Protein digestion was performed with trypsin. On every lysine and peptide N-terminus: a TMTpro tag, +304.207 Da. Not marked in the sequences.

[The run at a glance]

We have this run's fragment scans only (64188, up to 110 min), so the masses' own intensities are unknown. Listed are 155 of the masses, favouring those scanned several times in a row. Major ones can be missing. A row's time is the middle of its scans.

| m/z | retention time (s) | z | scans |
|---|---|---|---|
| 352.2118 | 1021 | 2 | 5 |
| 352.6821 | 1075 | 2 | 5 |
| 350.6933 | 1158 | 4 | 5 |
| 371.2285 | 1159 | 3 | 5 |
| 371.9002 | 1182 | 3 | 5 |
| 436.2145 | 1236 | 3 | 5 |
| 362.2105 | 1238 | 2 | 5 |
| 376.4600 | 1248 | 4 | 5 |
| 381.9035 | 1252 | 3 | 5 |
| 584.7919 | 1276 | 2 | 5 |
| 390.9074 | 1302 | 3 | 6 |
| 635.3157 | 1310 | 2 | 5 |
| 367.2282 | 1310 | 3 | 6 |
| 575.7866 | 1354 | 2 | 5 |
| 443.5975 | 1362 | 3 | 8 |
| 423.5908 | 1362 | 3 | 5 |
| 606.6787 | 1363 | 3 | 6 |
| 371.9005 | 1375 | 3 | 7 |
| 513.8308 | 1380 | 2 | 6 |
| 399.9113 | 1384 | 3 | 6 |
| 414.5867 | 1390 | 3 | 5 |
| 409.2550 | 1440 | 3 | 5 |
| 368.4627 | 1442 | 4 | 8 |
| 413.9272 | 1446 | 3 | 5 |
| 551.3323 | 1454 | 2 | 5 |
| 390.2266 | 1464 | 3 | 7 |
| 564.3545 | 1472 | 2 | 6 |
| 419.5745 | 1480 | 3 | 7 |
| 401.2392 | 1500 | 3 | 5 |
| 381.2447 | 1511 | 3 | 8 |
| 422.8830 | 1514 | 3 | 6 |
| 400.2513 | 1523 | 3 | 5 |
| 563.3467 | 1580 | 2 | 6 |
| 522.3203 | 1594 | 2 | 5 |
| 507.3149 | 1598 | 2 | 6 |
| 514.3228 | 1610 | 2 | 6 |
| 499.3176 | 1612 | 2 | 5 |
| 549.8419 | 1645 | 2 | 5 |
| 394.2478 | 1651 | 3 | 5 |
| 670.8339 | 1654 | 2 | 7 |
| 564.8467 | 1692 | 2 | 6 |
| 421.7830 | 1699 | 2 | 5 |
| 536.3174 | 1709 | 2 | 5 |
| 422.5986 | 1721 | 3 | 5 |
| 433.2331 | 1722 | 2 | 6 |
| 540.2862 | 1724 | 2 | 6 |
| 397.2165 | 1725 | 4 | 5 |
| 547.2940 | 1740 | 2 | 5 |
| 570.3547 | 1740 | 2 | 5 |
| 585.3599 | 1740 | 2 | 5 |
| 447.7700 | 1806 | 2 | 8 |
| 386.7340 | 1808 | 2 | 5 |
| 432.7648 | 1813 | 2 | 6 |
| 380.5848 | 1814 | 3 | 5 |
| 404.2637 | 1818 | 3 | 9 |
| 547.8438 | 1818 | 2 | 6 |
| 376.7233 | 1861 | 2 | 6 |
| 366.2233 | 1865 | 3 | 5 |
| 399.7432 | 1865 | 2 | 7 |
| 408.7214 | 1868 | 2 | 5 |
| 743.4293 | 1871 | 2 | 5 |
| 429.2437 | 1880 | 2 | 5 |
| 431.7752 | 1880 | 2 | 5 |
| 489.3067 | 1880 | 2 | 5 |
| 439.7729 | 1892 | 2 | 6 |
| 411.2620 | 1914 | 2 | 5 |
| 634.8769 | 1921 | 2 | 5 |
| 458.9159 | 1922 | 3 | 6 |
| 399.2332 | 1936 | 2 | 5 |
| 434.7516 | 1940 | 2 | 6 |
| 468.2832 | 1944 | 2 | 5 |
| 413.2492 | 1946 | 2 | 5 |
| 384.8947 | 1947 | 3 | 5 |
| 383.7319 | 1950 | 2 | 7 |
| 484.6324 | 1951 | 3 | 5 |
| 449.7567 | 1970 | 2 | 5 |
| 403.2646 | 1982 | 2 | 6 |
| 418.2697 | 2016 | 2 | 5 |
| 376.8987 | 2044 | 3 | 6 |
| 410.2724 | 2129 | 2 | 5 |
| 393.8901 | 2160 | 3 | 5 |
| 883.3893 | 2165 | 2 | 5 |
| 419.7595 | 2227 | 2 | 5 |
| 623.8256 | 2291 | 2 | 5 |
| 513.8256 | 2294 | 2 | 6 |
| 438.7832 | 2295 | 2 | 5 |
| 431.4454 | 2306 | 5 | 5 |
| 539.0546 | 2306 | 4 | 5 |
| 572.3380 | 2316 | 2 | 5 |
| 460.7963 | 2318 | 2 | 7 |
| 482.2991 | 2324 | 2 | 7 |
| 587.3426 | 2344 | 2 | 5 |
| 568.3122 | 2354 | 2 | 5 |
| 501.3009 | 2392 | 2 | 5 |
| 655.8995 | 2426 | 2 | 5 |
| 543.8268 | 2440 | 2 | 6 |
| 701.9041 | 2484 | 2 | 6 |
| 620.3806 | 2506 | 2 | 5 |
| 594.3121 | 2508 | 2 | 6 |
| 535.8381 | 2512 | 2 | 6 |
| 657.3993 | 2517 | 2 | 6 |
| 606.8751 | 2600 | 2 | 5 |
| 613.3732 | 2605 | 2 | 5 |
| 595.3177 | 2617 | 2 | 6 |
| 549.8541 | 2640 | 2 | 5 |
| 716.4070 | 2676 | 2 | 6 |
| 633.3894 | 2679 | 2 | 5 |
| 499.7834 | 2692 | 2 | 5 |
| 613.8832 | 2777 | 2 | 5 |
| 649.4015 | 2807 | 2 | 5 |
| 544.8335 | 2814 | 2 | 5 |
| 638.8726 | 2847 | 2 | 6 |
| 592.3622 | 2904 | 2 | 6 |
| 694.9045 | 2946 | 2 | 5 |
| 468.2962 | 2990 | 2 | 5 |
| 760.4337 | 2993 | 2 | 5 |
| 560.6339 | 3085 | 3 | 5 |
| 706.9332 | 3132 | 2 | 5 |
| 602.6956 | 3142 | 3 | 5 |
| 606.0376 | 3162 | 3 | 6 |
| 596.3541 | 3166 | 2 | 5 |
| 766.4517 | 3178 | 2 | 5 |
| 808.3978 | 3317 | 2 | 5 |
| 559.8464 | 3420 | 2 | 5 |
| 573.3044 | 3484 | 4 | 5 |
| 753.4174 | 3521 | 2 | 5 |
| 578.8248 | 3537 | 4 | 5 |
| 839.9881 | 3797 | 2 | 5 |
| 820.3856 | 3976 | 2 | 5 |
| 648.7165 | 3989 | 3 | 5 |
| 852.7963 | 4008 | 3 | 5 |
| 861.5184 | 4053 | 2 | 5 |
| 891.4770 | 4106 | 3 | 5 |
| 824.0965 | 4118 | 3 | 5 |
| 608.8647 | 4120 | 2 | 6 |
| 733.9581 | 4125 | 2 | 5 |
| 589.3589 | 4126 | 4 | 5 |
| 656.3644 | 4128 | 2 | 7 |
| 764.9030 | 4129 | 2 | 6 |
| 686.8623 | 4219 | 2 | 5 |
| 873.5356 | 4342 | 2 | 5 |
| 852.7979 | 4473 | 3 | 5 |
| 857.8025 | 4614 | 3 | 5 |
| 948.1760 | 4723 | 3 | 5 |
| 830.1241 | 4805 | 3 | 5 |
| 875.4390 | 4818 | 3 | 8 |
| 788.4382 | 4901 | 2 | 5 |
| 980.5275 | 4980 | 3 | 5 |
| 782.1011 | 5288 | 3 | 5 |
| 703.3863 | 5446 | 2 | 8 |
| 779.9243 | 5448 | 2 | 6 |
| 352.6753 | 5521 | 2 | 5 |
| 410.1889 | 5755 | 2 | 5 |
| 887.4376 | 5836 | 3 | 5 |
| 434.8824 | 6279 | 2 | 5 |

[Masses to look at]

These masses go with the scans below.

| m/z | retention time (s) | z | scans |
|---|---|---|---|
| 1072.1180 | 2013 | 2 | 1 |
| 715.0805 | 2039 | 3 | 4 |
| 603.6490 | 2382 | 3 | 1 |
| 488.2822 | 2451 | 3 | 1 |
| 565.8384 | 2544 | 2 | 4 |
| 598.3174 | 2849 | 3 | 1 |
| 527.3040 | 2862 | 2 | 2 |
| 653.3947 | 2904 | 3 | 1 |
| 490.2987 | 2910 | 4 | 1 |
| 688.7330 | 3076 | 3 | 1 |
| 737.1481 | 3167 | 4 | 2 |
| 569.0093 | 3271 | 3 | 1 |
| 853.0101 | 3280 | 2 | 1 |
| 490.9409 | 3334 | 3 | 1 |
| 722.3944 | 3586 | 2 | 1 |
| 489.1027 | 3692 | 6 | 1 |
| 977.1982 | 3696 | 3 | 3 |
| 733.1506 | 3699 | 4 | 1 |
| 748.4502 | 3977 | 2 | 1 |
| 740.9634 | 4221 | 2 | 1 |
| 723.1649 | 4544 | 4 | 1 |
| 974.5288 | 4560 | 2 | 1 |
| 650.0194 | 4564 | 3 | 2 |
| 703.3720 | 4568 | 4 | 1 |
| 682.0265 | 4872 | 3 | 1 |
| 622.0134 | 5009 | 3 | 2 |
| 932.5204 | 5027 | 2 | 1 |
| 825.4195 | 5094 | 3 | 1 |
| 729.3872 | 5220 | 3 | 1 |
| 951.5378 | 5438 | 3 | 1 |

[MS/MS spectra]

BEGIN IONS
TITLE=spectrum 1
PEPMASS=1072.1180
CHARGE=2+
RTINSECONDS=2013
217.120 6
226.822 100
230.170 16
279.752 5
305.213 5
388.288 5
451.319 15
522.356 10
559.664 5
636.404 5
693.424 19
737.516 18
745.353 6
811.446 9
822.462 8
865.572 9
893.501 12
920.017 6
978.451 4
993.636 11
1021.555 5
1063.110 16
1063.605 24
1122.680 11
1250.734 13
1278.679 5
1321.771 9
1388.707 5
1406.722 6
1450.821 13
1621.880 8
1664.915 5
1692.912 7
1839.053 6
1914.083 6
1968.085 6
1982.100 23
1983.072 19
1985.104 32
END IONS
Peak annotations:
1063.605,prec-17^2+
693.424,y4
737.516,b1
1063.110,prec-18^2+
451.319,y1
1450.821,b7
1250.734,b5
893.501,y6
1122.680,b4
993.636,b3
522.356,y2
811.446,b9^2+
865.572,b2
1321.771,b6
822.462,y5
1621.880,b9
1692.912,b10
1406.722,y10
1021.555,y7
1278.679,y9
1388.707,y10-18
636.404,y3
1664.915,a10
305.213,cleaved tag
Proposed sequence: KQQEQAEGNAK
Probability: 99%
Other possibilities: nothing close

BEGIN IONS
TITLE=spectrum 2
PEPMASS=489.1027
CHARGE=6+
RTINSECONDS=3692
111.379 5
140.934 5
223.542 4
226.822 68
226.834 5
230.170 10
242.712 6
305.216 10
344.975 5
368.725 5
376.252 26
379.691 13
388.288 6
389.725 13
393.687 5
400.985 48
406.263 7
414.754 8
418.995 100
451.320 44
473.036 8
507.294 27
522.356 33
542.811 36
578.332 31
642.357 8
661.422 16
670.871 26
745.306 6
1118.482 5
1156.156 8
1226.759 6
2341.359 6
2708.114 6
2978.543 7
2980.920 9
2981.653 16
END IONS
Peak annotations:
451.320,y1
542.811,b10^2+
522.356,y2
578.332,b11^2+
507.294,b9^2+
670.871,b14^2+
305.216,cleaved tag
414.754,b6^2+
642.357,b13^2+
Proposed sequence: RGAAPAAGGAAAGGMPLVDPNDSVAK
Probability: 90%
Other possibilities: nothing close

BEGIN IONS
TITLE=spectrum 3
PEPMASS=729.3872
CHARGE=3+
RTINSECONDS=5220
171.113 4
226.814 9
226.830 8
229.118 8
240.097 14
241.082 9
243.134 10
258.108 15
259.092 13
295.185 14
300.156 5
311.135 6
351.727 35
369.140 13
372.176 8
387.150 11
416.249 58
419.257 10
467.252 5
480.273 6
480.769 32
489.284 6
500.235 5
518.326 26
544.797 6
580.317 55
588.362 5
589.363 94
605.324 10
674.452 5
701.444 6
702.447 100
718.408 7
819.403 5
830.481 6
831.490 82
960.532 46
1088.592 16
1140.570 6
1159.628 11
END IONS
Peak annotations:
419.257,b1
605.324,b3
718.408,b4
1140.570,y9
Proposed sequence: NEGLNTLNDFYLLAER
Probability: 90%
Other possibilities: nothing close

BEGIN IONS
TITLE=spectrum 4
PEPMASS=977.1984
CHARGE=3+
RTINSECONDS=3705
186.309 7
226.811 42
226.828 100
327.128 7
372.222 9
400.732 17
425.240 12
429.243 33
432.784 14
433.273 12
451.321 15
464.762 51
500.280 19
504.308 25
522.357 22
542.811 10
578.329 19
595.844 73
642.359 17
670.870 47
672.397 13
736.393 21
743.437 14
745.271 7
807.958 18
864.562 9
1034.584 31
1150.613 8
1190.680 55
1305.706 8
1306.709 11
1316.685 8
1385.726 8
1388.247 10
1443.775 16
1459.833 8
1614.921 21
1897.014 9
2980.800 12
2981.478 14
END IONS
Same neutral mass as scan 2, at another charge and at about the same time. Recurring here: scan 2's b10^2+, b11^2+, b13^2+, b14^2+, y1 and y2.
Peak annotations:
670.870,b14^2+
1034.584,y7
522.357,y2
736.393,b15^2+
578.329,b11^2+
642.359,b13^2+
451.321,y1
425.240,internal-PLVD
542.811,b10^2+
327.128,internal-DPN
Proposed sequence: RGAAPAAGGAAAGGMPLVDPNDSVAK
Probability: 90%
Other possibilities: nothing close

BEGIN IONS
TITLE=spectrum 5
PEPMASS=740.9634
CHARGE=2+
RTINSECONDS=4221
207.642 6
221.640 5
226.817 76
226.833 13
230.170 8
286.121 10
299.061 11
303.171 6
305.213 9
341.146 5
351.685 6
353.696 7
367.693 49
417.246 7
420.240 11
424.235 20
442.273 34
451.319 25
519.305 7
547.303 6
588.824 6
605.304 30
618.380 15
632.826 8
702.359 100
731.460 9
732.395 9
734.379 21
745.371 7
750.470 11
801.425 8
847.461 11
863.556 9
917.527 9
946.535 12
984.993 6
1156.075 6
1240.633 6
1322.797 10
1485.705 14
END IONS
Peak annotations:
451.319,y1
618.380,b3
750.470,y4
420.240,b1
863.556,y5
305.213,cleaved tag
917.527,b6
731.460,b4
519.305,b2
Proposed sequence: DVVIGELK
Probability: 90%
Other possibilities: nothing close
Probably mixed in: HYEIVFM[+15.9949]VHPDQSEQVPGMIER [z=4] - y3 417.246, y5 605.304, y6 702.359, b3 734.379, y7 801.425, b4 847.461, b5 946.535, b7 1240.633, y13 1485.705

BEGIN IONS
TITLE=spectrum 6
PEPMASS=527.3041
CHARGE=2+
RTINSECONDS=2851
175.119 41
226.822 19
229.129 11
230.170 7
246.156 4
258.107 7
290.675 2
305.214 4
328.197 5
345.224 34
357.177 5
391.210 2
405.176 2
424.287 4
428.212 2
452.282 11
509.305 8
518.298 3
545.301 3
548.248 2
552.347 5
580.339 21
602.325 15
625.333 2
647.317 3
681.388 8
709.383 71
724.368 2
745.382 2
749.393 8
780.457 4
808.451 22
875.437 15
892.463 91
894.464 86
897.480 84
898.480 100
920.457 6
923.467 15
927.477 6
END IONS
Peak annotations:
709.383,b4
175.119,y1
345.224,y3
808.451,b5
580.339,b3
602.325,y6
229.129,y2-17
452.282,b1
509.305,b2
681.388,a4
258.107,internal-GAE
328.197,y3-17
552.347,a3
357.177,internal-GAEV
780.457,a5
246.156,y2
424.287,a1
305.214,cleaved tag
518.298,prec-18^2+
545.301,y5
Proposed sequence: FGAEVAR
Probability: 99%
Other possibilities: nothing close

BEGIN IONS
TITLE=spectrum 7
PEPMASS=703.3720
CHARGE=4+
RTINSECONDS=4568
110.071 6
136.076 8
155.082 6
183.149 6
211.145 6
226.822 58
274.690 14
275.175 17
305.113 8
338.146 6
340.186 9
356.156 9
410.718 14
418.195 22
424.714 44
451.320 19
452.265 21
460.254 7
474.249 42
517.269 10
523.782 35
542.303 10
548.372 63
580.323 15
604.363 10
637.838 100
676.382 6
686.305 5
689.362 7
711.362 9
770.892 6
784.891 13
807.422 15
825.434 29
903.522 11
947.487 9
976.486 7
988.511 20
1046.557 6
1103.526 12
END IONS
Peak annotations:
637.838,b9^2+
548.372,y2
424.714,b5^2+
474.249,b6^2+
523.782,b7^2+
452.265,y6^2+
451.320,y1
580.323,b8^2+
274.690,y2^2+
784.891,b11^2+
903.522,y6
356.156,internal-PGSN
711.362,b4
340.186,internal-PLE
947.487,b6
136.076,Y immonium
155.082,internal-PG
1046.557,b7
110.071,H immonium
183.149,internal-PL-28
211.145,internal-PL
Proposed sequence: GQ[+0.9840]YGHVVIDMYPLEPGSNPK
Probability: 90%
Other possibilities: nothing close

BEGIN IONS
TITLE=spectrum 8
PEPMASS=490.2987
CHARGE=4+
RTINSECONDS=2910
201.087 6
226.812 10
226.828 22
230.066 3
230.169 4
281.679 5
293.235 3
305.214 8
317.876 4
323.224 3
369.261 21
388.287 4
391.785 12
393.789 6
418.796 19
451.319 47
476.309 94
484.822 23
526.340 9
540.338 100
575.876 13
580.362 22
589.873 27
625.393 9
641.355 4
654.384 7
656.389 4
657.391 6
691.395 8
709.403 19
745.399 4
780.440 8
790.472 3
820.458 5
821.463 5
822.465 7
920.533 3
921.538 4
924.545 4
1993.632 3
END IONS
Peak annotations:
540.338,b4^2+
476.309,b3^2+
451.319,y1
589.873,b5^2+
580.362,y2
369.261,b1^2+
709.403,y3
418.796,b2^2+
625.393,b6^2+
305.214,cleaved tag
780.440,y4
691.395,y3-18
201.087,internal-AE
281.679,y2-18^2+
Proposed sequence: KVDQVAEEK
Probability: 99%
Other possibilities: nothing close

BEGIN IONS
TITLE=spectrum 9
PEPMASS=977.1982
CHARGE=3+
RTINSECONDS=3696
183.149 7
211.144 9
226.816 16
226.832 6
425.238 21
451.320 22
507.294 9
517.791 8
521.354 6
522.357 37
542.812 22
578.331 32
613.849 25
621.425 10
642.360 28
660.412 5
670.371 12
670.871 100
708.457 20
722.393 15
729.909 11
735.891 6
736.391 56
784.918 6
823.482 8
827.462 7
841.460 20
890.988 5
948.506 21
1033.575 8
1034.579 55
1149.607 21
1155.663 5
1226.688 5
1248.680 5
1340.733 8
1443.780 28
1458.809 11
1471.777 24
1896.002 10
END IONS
The same neutral mass as scan 2, at another charge and at about the same time. Shared peaks include scan 2's b9^2+, b10^2+, b11^2+, b13^2+, b14^2+, y1 and y2.
Peak annotations:
670.871,b14^2+
736.391,b15^2+
1034.579,y7
522.357,y2
578.331,b11^2+
642.360,b13^2+
1443.780,a15
613.849,b12^2+
1471.777,b15
451.320,y1
542.812,b10^2+
948.506,b19^2+
1149.607,y8
425.238,internal-PLVD
708.457,y4
841.460,b17^2+
729.909,y11^2+
1458.809,y11
1896.002,b19
621.425,y3
507.294,b9^2+
211.144,internal-PL
823.482,y5
1340.733,b14
517.791,y7^2+
183.149,internal-PL-28
784.918,b16^2+
660.412,b4
890.988,b18^2+
1226.688,b12
1248.680,y9
1155.663,b11
Proposed sequence: RGAAPAAGGAAAGGMPLVDPNDSVAK
Probability: 99%
Other possibilities: nothing close

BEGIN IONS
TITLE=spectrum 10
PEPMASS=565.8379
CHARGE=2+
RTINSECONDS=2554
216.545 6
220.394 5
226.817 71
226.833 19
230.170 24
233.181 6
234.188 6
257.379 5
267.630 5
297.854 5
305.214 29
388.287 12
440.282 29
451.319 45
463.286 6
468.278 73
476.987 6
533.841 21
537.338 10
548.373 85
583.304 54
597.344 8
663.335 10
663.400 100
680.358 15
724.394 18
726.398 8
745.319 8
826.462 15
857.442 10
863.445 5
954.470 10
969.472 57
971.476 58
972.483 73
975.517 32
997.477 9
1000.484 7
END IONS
Peak annotations: nothing assigned
Proposed sequence: no peptide assigned

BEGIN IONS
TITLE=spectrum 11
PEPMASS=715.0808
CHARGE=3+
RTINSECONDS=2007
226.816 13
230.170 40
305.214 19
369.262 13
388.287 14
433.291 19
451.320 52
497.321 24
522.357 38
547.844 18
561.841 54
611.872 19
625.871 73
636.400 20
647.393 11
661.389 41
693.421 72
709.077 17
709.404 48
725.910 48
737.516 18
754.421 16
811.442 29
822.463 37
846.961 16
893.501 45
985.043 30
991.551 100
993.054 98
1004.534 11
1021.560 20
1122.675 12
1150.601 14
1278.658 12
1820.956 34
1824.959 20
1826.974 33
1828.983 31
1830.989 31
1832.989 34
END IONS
Same neutral mass as scan 1, in a different charge state and at about the same time. Shared peaks include scan 1's y1, y2, y3, y4, y5, y6, y7 and y9.
Peak annotations:
625.871,b5^2+
693.421,y4
561.841,b4^2+
451.320,y1
709.404,prec-17^3+
725.910,b7^2+
893.501,y6
661.389,b6^2+
522.357,y2
822.463,y5
811.442,b9^2+
497.321,b3^2+
636.400,y3
1021.560,y7
305.214,cleaved tag
433.291,b2^2+
737.516,b1
709.077,prec-18^3+
754.421,b8^2+
846.961,b10^2+
1150.601,y8
369.262,b1^2+
1122.675,b4
1278.658,y9
1004.534,y7-17
Proposed sequence: KQQEQAEGNAK
Probability: 99%
Other possibilities: nothing close

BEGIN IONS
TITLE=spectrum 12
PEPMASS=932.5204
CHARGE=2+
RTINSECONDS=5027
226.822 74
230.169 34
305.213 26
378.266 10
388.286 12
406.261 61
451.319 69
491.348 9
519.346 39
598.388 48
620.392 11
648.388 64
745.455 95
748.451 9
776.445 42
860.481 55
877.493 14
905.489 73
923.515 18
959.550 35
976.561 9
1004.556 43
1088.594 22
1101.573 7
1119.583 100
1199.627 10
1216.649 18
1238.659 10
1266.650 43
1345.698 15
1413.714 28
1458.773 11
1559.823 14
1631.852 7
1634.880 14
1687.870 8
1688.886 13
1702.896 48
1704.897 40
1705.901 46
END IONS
Peak annotations:
1119.583,b7
745.455,y3
905.489,b5
451.319,y1
648.388,b3
406.261,b1
860.481,y4
598.388,y2
1266.650,b8
1004.556,b6
776.445,b4
519.346,b2
959.550,y5
1413.714,b9
305.213,cleaved tag
1088.594,y6
1216.649,y7
923.515,prec-18^2+
1345.698,y8
877.493,a5
620.392,a3
1458.773,y9
378.266,a1
1199.627,y7-17
1238.659,a8
748.451,a4
491.348,a2
976.561,a6
1101.573,b7-18
Proposed sequence: TLEQEVDFFK
Probability: 99%
Other possibilities: nothing close

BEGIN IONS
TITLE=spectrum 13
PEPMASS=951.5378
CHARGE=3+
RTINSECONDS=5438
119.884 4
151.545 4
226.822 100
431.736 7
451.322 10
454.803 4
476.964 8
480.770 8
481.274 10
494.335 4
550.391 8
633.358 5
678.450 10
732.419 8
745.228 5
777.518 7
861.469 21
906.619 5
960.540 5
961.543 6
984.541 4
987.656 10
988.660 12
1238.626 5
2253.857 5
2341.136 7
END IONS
Peak annotations:
861.469,b5
988.660,y6 13C
451.322,y1
678.450,y3
987.656,y6
732.419,b4
550.391,y2
777.518,y4
961.543,b6 13C
633.358,b3
1238.626,b8
960.540,b6
494.335,y6^2+
Proposed sequence: NDVVEVYDVLNEATPLVQVK
Probability: 99%
Other possibilities: nothing close

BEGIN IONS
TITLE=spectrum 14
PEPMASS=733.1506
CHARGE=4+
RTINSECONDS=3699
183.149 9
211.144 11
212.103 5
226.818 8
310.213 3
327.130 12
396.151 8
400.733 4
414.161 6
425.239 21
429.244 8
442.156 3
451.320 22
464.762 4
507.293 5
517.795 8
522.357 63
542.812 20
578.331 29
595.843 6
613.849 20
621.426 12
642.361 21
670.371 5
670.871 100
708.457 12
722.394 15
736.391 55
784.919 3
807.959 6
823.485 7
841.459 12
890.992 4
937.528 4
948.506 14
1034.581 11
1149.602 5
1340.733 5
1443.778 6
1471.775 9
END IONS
Same neutral mass as scan 4, in a different charge state and at about the same time. Shared peaks include that scan's b10^2+, b11^2+, b13^2+, b14^2+, b15^2+, y1, y2 and y7.
Peak annotations:
670.871,b14^2+
522.357,y2
736.391,b15^2+
578.331,b11^2+
451.320,y1
642.361,b13^2+
425.239,internal-PLVD
613.849,b12^2+
542.812,b10^2+
948.506,b19^2+
621.426,y3
327.130,internal-DPN
841.459,b17^2+
708.457,y4
1034.581,y7
211.144,internal-PL
183.149,internal-PL-28
1471.775,b15
517.795,y7^2+
823.485,y5
1443.778,a15
414.161,internal-PNDS
507.293,b9^2+
1340.733,b14
1149.602,y8
212.103,internal-PN
890.992,b18^2+
937.528,y6
784.919,b16^2+
310.213,internal-PLV
442.156,internal-DPND
Proposed sequence: RGAAPAAGGAAAGGMPLVDPNDSVAK
Probability: 99%
Other possibilities: nothing close

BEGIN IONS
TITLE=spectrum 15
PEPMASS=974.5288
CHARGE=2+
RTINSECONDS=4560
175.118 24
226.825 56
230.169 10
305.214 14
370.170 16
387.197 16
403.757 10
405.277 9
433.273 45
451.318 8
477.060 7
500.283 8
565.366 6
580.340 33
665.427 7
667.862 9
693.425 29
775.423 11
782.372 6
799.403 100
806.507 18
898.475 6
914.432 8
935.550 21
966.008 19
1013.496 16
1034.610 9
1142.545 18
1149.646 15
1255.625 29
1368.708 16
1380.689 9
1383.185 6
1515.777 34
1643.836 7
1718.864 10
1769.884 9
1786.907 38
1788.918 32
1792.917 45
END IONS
Peak annotations:
799.403,y7
433.273,b1
1515.777,y13
580.340,b2
693.425,b3
1255.625,y11
175.118,y1
935.550,b5
966.008,prec-17^2+
806.507,b4
1142.545,y10
1368.708,y12
1013.496,y9
387.197,y3
370.170,y3-17
1149.646,b7
305.214,cleaved tag
405.277,a1
1034.610,b6
914.432,y8
500.283,y4
665.427,a3
782.372,y7-17
Proposed sequence: QFIIEVDNANLPDR
Probability: 99%
Other possibilities: nothing close

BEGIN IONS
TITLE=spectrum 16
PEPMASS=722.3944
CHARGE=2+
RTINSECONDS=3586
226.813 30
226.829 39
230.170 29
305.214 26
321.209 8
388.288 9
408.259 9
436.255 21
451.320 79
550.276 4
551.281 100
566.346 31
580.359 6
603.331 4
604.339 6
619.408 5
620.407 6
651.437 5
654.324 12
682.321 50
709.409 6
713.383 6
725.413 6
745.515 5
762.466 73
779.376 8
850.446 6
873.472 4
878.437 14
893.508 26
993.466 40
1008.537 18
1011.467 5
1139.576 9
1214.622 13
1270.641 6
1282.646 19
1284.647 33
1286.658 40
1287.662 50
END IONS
Peak annotations:
551.281,b2
451.320,y1
762.466,y4
682.321,b3
993.466,b6
566.346,y2
893.508,y5
305.214,cleaved tag
436.255,b1
1008.537,y6
878.437,b5
654.324,a3
408.259,a1
779.376,b4
850.446,a5
713.383,prec-18^2+
Proposed sequence: MDMPVDK
Probability: 99%
Other possibilities: nothing close

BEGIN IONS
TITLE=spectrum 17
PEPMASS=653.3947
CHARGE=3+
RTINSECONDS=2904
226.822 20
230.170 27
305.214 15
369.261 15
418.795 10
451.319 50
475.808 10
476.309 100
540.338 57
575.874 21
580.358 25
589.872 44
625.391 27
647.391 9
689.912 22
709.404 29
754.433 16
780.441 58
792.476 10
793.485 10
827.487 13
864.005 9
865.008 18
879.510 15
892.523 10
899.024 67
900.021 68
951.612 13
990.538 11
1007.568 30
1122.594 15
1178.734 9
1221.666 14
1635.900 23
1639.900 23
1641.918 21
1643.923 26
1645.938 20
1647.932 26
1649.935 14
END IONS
The same neutral mass as scan 8, in a different charge state and at about the same time. Recurring here: that scan's b3^2+, b4^2+, b5^2+, b6^2+, y1, y2, y3 and y4.
Peak annotations:
476.309,b3^2+
780.441,y4
540.338,b4^2+
451.319,y1
589.872,b5^2+
1007.568,y6
709.404,y3
625.391,b6^2+
580.358,y2
689.912,b7^2+
754.433,b8^2+
305.214,cleaved tag
1122.594,y7
879.510,y5
369.261,b1^2+
1221.666,y8
951.612,b3
990.538,y6-17
418.795,b2^2+
1178.734,b5
647.391,prec-18^3+
Proposed sequence: KVDQVAEEK
Probability: 99%
Other possibilities: nothing close

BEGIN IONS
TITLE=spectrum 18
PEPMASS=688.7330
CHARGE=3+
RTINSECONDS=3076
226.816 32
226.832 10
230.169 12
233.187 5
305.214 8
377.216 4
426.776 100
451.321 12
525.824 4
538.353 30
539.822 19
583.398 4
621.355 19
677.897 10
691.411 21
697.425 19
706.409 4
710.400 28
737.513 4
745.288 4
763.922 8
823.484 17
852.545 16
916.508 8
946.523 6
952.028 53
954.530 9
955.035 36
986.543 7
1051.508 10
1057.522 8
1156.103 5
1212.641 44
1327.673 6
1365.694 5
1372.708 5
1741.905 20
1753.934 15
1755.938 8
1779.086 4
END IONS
Peak annotations:
426.776,b2^2+
1212.641,y8
538.353,y2
710.400,y4
539.822,b4^2+
621.355,b5^2+
823.484,y5
852.545,b2
451.321,y1
677.897,b6^2+
763.922,b8^2+
305.214,cleaved tag
986.543,y6
1327.673,y9
706.409,b7^2+
737.513,b1
Proposed sequence: KDPEYLGDSK
Probability: 99%
Other possibilities: nothing close

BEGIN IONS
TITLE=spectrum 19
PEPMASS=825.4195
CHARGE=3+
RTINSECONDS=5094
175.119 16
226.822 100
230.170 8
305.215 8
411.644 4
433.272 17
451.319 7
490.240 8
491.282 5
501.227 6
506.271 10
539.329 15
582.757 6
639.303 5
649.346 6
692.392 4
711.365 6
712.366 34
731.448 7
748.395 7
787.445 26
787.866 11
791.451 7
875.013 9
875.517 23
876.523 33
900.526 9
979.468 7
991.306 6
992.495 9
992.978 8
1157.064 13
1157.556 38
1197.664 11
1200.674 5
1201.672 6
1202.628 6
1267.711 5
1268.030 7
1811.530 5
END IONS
Peak annotations: nothing assigned
Proposed sequence: unassigned

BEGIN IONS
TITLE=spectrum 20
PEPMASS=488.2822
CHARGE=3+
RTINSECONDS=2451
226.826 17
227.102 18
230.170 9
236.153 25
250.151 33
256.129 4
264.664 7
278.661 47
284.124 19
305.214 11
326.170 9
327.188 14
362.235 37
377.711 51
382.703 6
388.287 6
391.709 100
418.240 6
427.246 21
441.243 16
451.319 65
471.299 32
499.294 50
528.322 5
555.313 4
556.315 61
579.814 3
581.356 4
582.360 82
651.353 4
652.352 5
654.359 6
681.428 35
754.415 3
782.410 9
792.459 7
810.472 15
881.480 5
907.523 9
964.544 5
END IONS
Peak annotations:
391.709,b5^2+
582.360,y2
451.319,y1
556.315,b3
499.294,b2
278.661,b3^2+
362.235,b1
681.428,y3
250.151,b2^2+
471.299,a2
284.124,internal-GPE
227.102,internal-PE
441.243,b6^2+
810.472,y4
327.188,b4^2+
305.214,cleaved tag
907.523,y5
782.410,b5
326.170,internal-PEV
792.459,y4-18
382.703,b5-18^2+
528.322,a3
881.480,b6
964.544,y6
754.415,a5
Proposed sequence: GHGPEVMK
Probability: 99%
Other possibilities: nothing close

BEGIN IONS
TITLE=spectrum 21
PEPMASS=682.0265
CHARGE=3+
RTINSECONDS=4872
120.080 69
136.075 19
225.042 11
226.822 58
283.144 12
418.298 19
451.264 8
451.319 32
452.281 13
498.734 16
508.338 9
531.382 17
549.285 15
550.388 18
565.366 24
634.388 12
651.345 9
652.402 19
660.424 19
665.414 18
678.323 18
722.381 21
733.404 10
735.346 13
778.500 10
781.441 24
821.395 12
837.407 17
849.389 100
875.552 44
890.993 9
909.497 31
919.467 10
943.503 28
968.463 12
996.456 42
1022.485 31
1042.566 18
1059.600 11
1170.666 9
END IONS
Peak annotations:
120.080,F immonium
909.497,b5
1022.485,y9
565.366,b2
781.441,b4
722.381,y6
652.402,b3
136.075,Y immonium
837.407,y7
452.281,b1
634.388,b3-18
651.345,y5
451.264,y3
Proposed sequence: FLSEQIGQDAAEIYR
Probability: 99%
Other possibilities: nothing close

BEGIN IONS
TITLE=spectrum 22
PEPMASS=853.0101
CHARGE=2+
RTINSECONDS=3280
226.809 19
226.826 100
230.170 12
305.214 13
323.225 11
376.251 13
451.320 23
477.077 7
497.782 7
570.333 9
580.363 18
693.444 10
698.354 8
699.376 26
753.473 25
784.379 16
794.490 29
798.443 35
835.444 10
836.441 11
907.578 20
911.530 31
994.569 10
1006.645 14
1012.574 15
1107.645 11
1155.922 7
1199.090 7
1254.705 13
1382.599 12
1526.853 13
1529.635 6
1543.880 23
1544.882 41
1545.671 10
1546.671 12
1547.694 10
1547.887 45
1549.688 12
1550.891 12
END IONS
Peak annotations:
798.443,b5
911.530,b6
794.490,y4
699.376,b4
451.320,y1
907.578,y5
580.363,y2
1012.574,b7
1006.645,y6
376.251,b1
1254.705,b9
305.214,cleaved tag
1107.645,b8-18
994.569,b7-18
693.444,y3
570.333,b3
497.782,b7-18^2+
Proposed sequence: AGHEVITIEK
Probability: 99%
Other possibilities: nothing close

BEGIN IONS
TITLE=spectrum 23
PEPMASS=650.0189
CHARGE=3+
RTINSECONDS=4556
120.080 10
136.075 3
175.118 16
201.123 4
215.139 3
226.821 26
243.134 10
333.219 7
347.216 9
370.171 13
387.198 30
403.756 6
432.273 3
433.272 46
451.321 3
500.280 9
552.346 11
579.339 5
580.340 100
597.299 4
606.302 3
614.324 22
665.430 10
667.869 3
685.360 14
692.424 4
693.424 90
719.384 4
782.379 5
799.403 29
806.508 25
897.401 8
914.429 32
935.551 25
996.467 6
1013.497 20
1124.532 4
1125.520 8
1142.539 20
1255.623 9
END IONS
Same neutral mass as scan 15, at another charge and at about the same time. Shared peaks include scan 15's y1, y3, y4, y7, y8, y9, y10 and y11.
Peak annotations:
580.340,b2
693.424,b3
433.272,b1
914.429,y8
387.198,y3
799.403,y7
935.551,b5
806.508,b4
614.324,y5
1142.539,y10
1013.497,y9
175.118,y1
685.360,y6
370.171,y3-17
552.346,a2
665.430,a3
120.080,F immonium
243.134,internal-IE
500.280,y4
1255.623,y11
897.401,y8-17
1125.520,y10-17
996.467,y9-17
782.379,y7-17
1124.532,y10-18
597.299,y5-17
215.139,internal-IE-28
Proposed sequence: QFIIEVDNANLPDR
Probability: 99%
Other possibilities: nothing close

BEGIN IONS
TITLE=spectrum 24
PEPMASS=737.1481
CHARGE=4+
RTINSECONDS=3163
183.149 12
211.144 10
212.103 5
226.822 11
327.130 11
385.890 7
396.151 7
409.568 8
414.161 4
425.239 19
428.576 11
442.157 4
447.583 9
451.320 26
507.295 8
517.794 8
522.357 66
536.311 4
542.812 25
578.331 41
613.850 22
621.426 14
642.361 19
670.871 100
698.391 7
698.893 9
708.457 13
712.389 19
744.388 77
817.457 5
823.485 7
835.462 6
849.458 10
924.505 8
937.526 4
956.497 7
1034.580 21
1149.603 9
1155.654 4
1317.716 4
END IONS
Against scan 4, the neutral mass is about 15.99 Da heavier. Recurring here: scan 4's b10^2+, b11^2+, b13^2+, b14^2+, y1, y2 and y7. Shifted by that mass, divided by the ion's charge: that scan's b15^2+ to 744.388.
Peak annotations:
670.871,b14^2+
744.388,b15^2+
522.357,y2
578.331,b11^2+
451.320,y1
542.812,b10^2+
613.850,b12^2+
1034.580,y7
425.239,internal-PLVD
642.361,b13^2+
621.426,y3
708.457,y4
183.149,internal-PL-28
327.130,internal-DPN
849.458,b17^2+
211.144,internal-PL
1149.603,y8
517.794,y7^2+
507.295,b9^2+
956.497,b19^2+
823.485,y5
212.103,internal-PN
442.157,internal-DPND
937.526,y6
414.161,internal-PNDS
1155.654,b11
Proposed sequence: RGAAPAAGGAAAGGM[+15.9949]PLVDPNDSVAK
Probability: 99%
Other possibilities: nothing close

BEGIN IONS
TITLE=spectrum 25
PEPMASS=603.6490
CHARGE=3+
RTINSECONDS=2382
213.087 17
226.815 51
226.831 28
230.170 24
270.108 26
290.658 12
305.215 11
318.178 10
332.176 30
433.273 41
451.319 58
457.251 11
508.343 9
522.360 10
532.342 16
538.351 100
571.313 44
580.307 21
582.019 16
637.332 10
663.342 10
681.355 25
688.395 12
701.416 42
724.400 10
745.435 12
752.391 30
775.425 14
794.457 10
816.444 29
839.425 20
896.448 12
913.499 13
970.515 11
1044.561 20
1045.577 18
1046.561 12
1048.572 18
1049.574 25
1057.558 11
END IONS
Peak annotations:
538.351,y2
451.319,y1
701.416,y3
433.273,b1
752.391,b4
816.444,y4
270.108,internal-GPD
681.355,b3
580.307,b2
839.425,b5
213.087,internal-PD
775.425,b5-64
913.499,y5
688.395,b4-64
896.448,b6
305.215,cleaved tag
970.515,y6
457.251,y5^2+
663.342,b3-18
724.400,a4
Proposed sequence: QM[+15.9949]TASGPDYSK
Probability: 99%
Other possibilities: nothing close

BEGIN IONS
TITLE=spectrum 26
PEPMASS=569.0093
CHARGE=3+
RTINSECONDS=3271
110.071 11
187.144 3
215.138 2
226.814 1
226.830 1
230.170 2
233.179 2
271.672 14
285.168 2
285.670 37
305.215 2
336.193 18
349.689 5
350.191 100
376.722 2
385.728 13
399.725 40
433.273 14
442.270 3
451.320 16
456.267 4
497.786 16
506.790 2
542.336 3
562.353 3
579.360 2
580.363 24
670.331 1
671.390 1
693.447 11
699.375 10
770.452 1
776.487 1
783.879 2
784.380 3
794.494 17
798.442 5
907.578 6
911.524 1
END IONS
The same neutral mass as scan 22, in a different charge state and at about the same time. Shared peaks include scan 22's b4, b5, b6, y1, y2, y3, y4 and y5.
Peak annotations:
350.191,b4^2+
399.725,b5^2+
285.670,b3^2+
580.363,y2
794.494,y4
451.320,y1
497.786,b7-18^2+
433.273,b2
693.447,y3
110.071,H immonium
699.375,b4
907.578,y5
798.442,b5
456.267,b6^2+
562.353,y2-18
542.336,a3
187.144,internal-IT-28
305.215,cleaved tag
506.790,b7^2+
215.138,internal-IT
776.487,y4-18
911.524,b6
770.452,a5
Proposed sequence: AGHEVITIEK
Probability: 99%
Other possibilities: nothing close

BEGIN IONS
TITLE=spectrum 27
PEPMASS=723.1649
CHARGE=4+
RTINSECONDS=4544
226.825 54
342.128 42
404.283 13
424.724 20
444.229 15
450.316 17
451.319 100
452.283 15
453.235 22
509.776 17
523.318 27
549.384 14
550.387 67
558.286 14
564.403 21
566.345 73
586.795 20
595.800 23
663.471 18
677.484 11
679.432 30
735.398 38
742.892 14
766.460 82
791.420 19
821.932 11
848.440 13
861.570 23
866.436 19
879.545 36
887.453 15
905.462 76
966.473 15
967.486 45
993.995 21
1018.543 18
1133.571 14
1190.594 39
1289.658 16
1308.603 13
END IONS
Peak annotations:
451.319,y1
564.403,y2
993.995,b12^2+
742.892,b7^2+
821.932,b9^2+
677.484,y3
Proposed sequence: EKTEMQESAQSEILILK
Probability: 90%
Other possibilities: nothing close
Probably mixed in: VGGTGDGGIDGVISLDK [z=3] - y2 566.345, y3 679.432, y4 766.460, b6 791.420, b7 848.440, y5 879.545, b8 905.462, b9 1018.543, b10 1133.571, b11 1190.594, b12 1289.658

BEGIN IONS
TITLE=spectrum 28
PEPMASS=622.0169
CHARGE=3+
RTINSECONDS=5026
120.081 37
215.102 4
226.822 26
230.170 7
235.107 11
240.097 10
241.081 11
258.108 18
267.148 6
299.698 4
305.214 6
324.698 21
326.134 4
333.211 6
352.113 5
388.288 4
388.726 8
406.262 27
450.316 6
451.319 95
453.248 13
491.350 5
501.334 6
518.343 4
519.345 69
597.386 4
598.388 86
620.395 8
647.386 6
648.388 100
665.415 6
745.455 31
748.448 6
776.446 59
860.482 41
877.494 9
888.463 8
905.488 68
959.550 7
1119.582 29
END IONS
Same neutral mass as scan 12, at another charge and at about the same time. Shared peaks include scan 12's b4, b5, b7, y1, y2, y3, y4 and y5.
Peak annotations:
648.388,b3
451.319,y1
598.388,y2
519.345,b2
905.488,b5
776.446,b4
860.482,y4
120.081,F immonium
745.455,y3
1119.582,b7
406.262,b1
258.108,internal-EQ
240.097,internal-EQ-18
877.494,a5
620.395,a3
888.463,b5-17
959.550,y5
501.334,b2-18
748.448,a4
305.214,cleaved tag
491.350,a2
215.102,internal-VD
299.698,y2^2+
Proposed sequence: TLEQEVDFFK
Probability: 99%
Other possibilities: nothing close

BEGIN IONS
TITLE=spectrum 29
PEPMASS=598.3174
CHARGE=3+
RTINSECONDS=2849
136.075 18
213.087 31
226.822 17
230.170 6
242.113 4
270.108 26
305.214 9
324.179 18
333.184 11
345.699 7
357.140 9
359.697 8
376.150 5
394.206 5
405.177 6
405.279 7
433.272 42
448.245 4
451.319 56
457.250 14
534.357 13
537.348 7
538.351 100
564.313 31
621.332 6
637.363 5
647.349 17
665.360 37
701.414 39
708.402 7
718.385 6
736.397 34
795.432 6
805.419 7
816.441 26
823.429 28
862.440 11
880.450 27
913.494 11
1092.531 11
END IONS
Against scan 25, the neutral mass is about 15.99 Da lighter. Shared peaks include that scan's b1, y1, y2, y3, y4, y5 and y5^2+. Moved by the same mass: scan 25's b2 to 564.313, b3 to 665.360, b4 to 736.397, b5 to 823.429, b6 to 880.450.
Peak annotations:
538.351,y2
451.319,y1
433.272,b1
701.414,y3
665.360,b3
736.397,b4
564.313,b2
213.087,internal-PD
823.429,b5
880.450,b6
816.441,y4
270.108,internal-GPD
136.075,Y immonium
647.349,b3-18
457.250,y5^2+
1092.531,b8
862.440,b6-18
913.494,y5
357.140,internal-SGPD
305.214,cleaved tag
708.402,a4
405.279,a1
805.419,b5-18
795.432,a5
718.385,b4-18
637.363,a3
376.150,internal-PDY
242.113,internal-SGP
448.245,y5-18^2+
Proposed sequence: QMTASGPDYSK
Probability: 99%
Other possibilities: nothing close

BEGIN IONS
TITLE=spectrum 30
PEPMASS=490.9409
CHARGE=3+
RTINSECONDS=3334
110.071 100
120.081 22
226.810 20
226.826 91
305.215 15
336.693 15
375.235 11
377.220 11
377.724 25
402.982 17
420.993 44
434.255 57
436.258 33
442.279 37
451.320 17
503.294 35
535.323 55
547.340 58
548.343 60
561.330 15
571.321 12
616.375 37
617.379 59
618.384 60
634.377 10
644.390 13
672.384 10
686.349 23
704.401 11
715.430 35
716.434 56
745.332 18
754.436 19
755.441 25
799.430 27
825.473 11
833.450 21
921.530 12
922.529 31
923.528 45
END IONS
Peak annotations:
110.071,H immonium
535.323,b2
442.279,y4
436.258,b1
799.430,y7
686.349,y6
305.215,cleaved tag
336.693,b3^2+
644.390,a3
571.321,y5
672.384,b3
Proposed sequence: MVHIDEPGIR
Probability: 99%
Other possibilities: nothing close

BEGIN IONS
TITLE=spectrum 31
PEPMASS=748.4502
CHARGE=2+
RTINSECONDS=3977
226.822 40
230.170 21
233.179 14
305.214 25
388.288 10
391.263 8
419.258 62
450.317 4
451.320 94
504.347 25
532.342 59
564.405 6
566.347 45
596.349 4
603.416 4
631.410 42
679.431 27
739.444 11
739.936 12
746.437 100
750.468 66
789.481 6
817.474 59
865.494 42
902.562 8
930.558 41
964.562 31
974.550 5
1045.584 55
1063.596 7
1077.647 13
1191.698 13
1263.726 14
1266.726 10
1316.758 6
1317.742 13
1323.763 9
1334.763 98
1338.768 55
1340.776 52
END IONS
Peak annotations:
746.437,b4
451.320,y1
750.468,y4
419.258,b1
532.342,b2
817.474,b5
1045.584,b7
566.347,y2
865.494,y5
631.410,b3
930.558,b6
964.562,y6
679.431,y3
305.214,cleaved tag
504.347,a2
1077.647,y7
739.936,prec-17^2+
739.444,prec-18^2+
902.562,a6
391.263,a1
789.481,a5
603.416,a3
Proposed sequence: NIVDAIDK
Probability: 99%
Other possibilities: nothing close

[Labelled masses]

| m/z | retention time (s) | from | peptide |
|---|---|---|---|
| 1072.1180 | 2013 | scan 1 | KQQEQAEGNAK |
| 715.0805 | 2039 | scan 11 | KQQEQAEGNAK |
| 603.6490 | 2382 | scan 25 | QM[+15.9949]TASGPDYSK |
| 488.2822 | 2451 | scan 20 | GHGPEVMK |
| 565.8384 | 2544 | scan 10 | unknown |
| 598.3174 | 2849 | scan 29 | QMTASGPDYSK |
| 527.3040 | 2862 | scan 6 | FGAEVAR |
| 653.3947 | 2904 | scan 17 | KVDQVAEEK |
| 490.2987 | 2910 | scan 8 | KVDQVAEEK |
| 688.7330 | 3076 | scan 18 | KDPEYLGDSK |
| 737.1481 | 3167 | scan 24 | RGAAPAAGGAAAGGM[+15.9949]PLVDPNDSVAK |
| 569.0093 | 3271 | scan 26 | AGHEVITIEK |
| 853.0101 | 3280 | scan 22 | AGHEVITIEK |
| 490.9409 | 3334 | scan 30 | MVHIDEPGIR |
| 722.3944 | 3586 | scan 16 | MDMPVDK |
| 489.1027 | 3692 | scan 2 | RGAAPAAGGAAAGGMPLVDPNDSVAK |
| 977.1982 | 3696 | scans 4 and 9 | RGAAPAAGGAAAGGMPLVDPNDSVAK |
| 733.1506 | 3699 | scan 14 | RGAAPAAGGAAAGGMPLVDPNDSVAK |
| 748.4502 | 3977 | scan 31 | NIVDAIDK |
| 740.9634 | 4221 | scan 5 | DVVIGELK |
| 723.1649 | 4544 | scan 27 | EKTEMQESAQSEILILK |
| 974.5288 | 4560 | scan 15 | QFIIEVDNANLPDR |
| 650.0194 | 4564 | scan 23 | QFIIEVDNANLPDR |
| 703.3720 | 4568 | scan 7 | GQ[+0.9840]YGHVVIDMYPLEPGSNPK |
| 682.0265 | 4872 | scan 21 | FLSEQIGQDAAEIYR |
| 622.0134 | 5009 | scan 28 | TLEQEVDFFK |
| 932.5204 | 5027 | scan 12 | TLEQEVDFFK |
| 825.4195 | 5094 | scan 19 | unknown |
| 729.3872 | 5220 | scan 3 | NEGLNTLNDFYLLAER |
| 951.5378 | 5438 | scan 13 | NDVVEVYDVLNEATPLVQVK |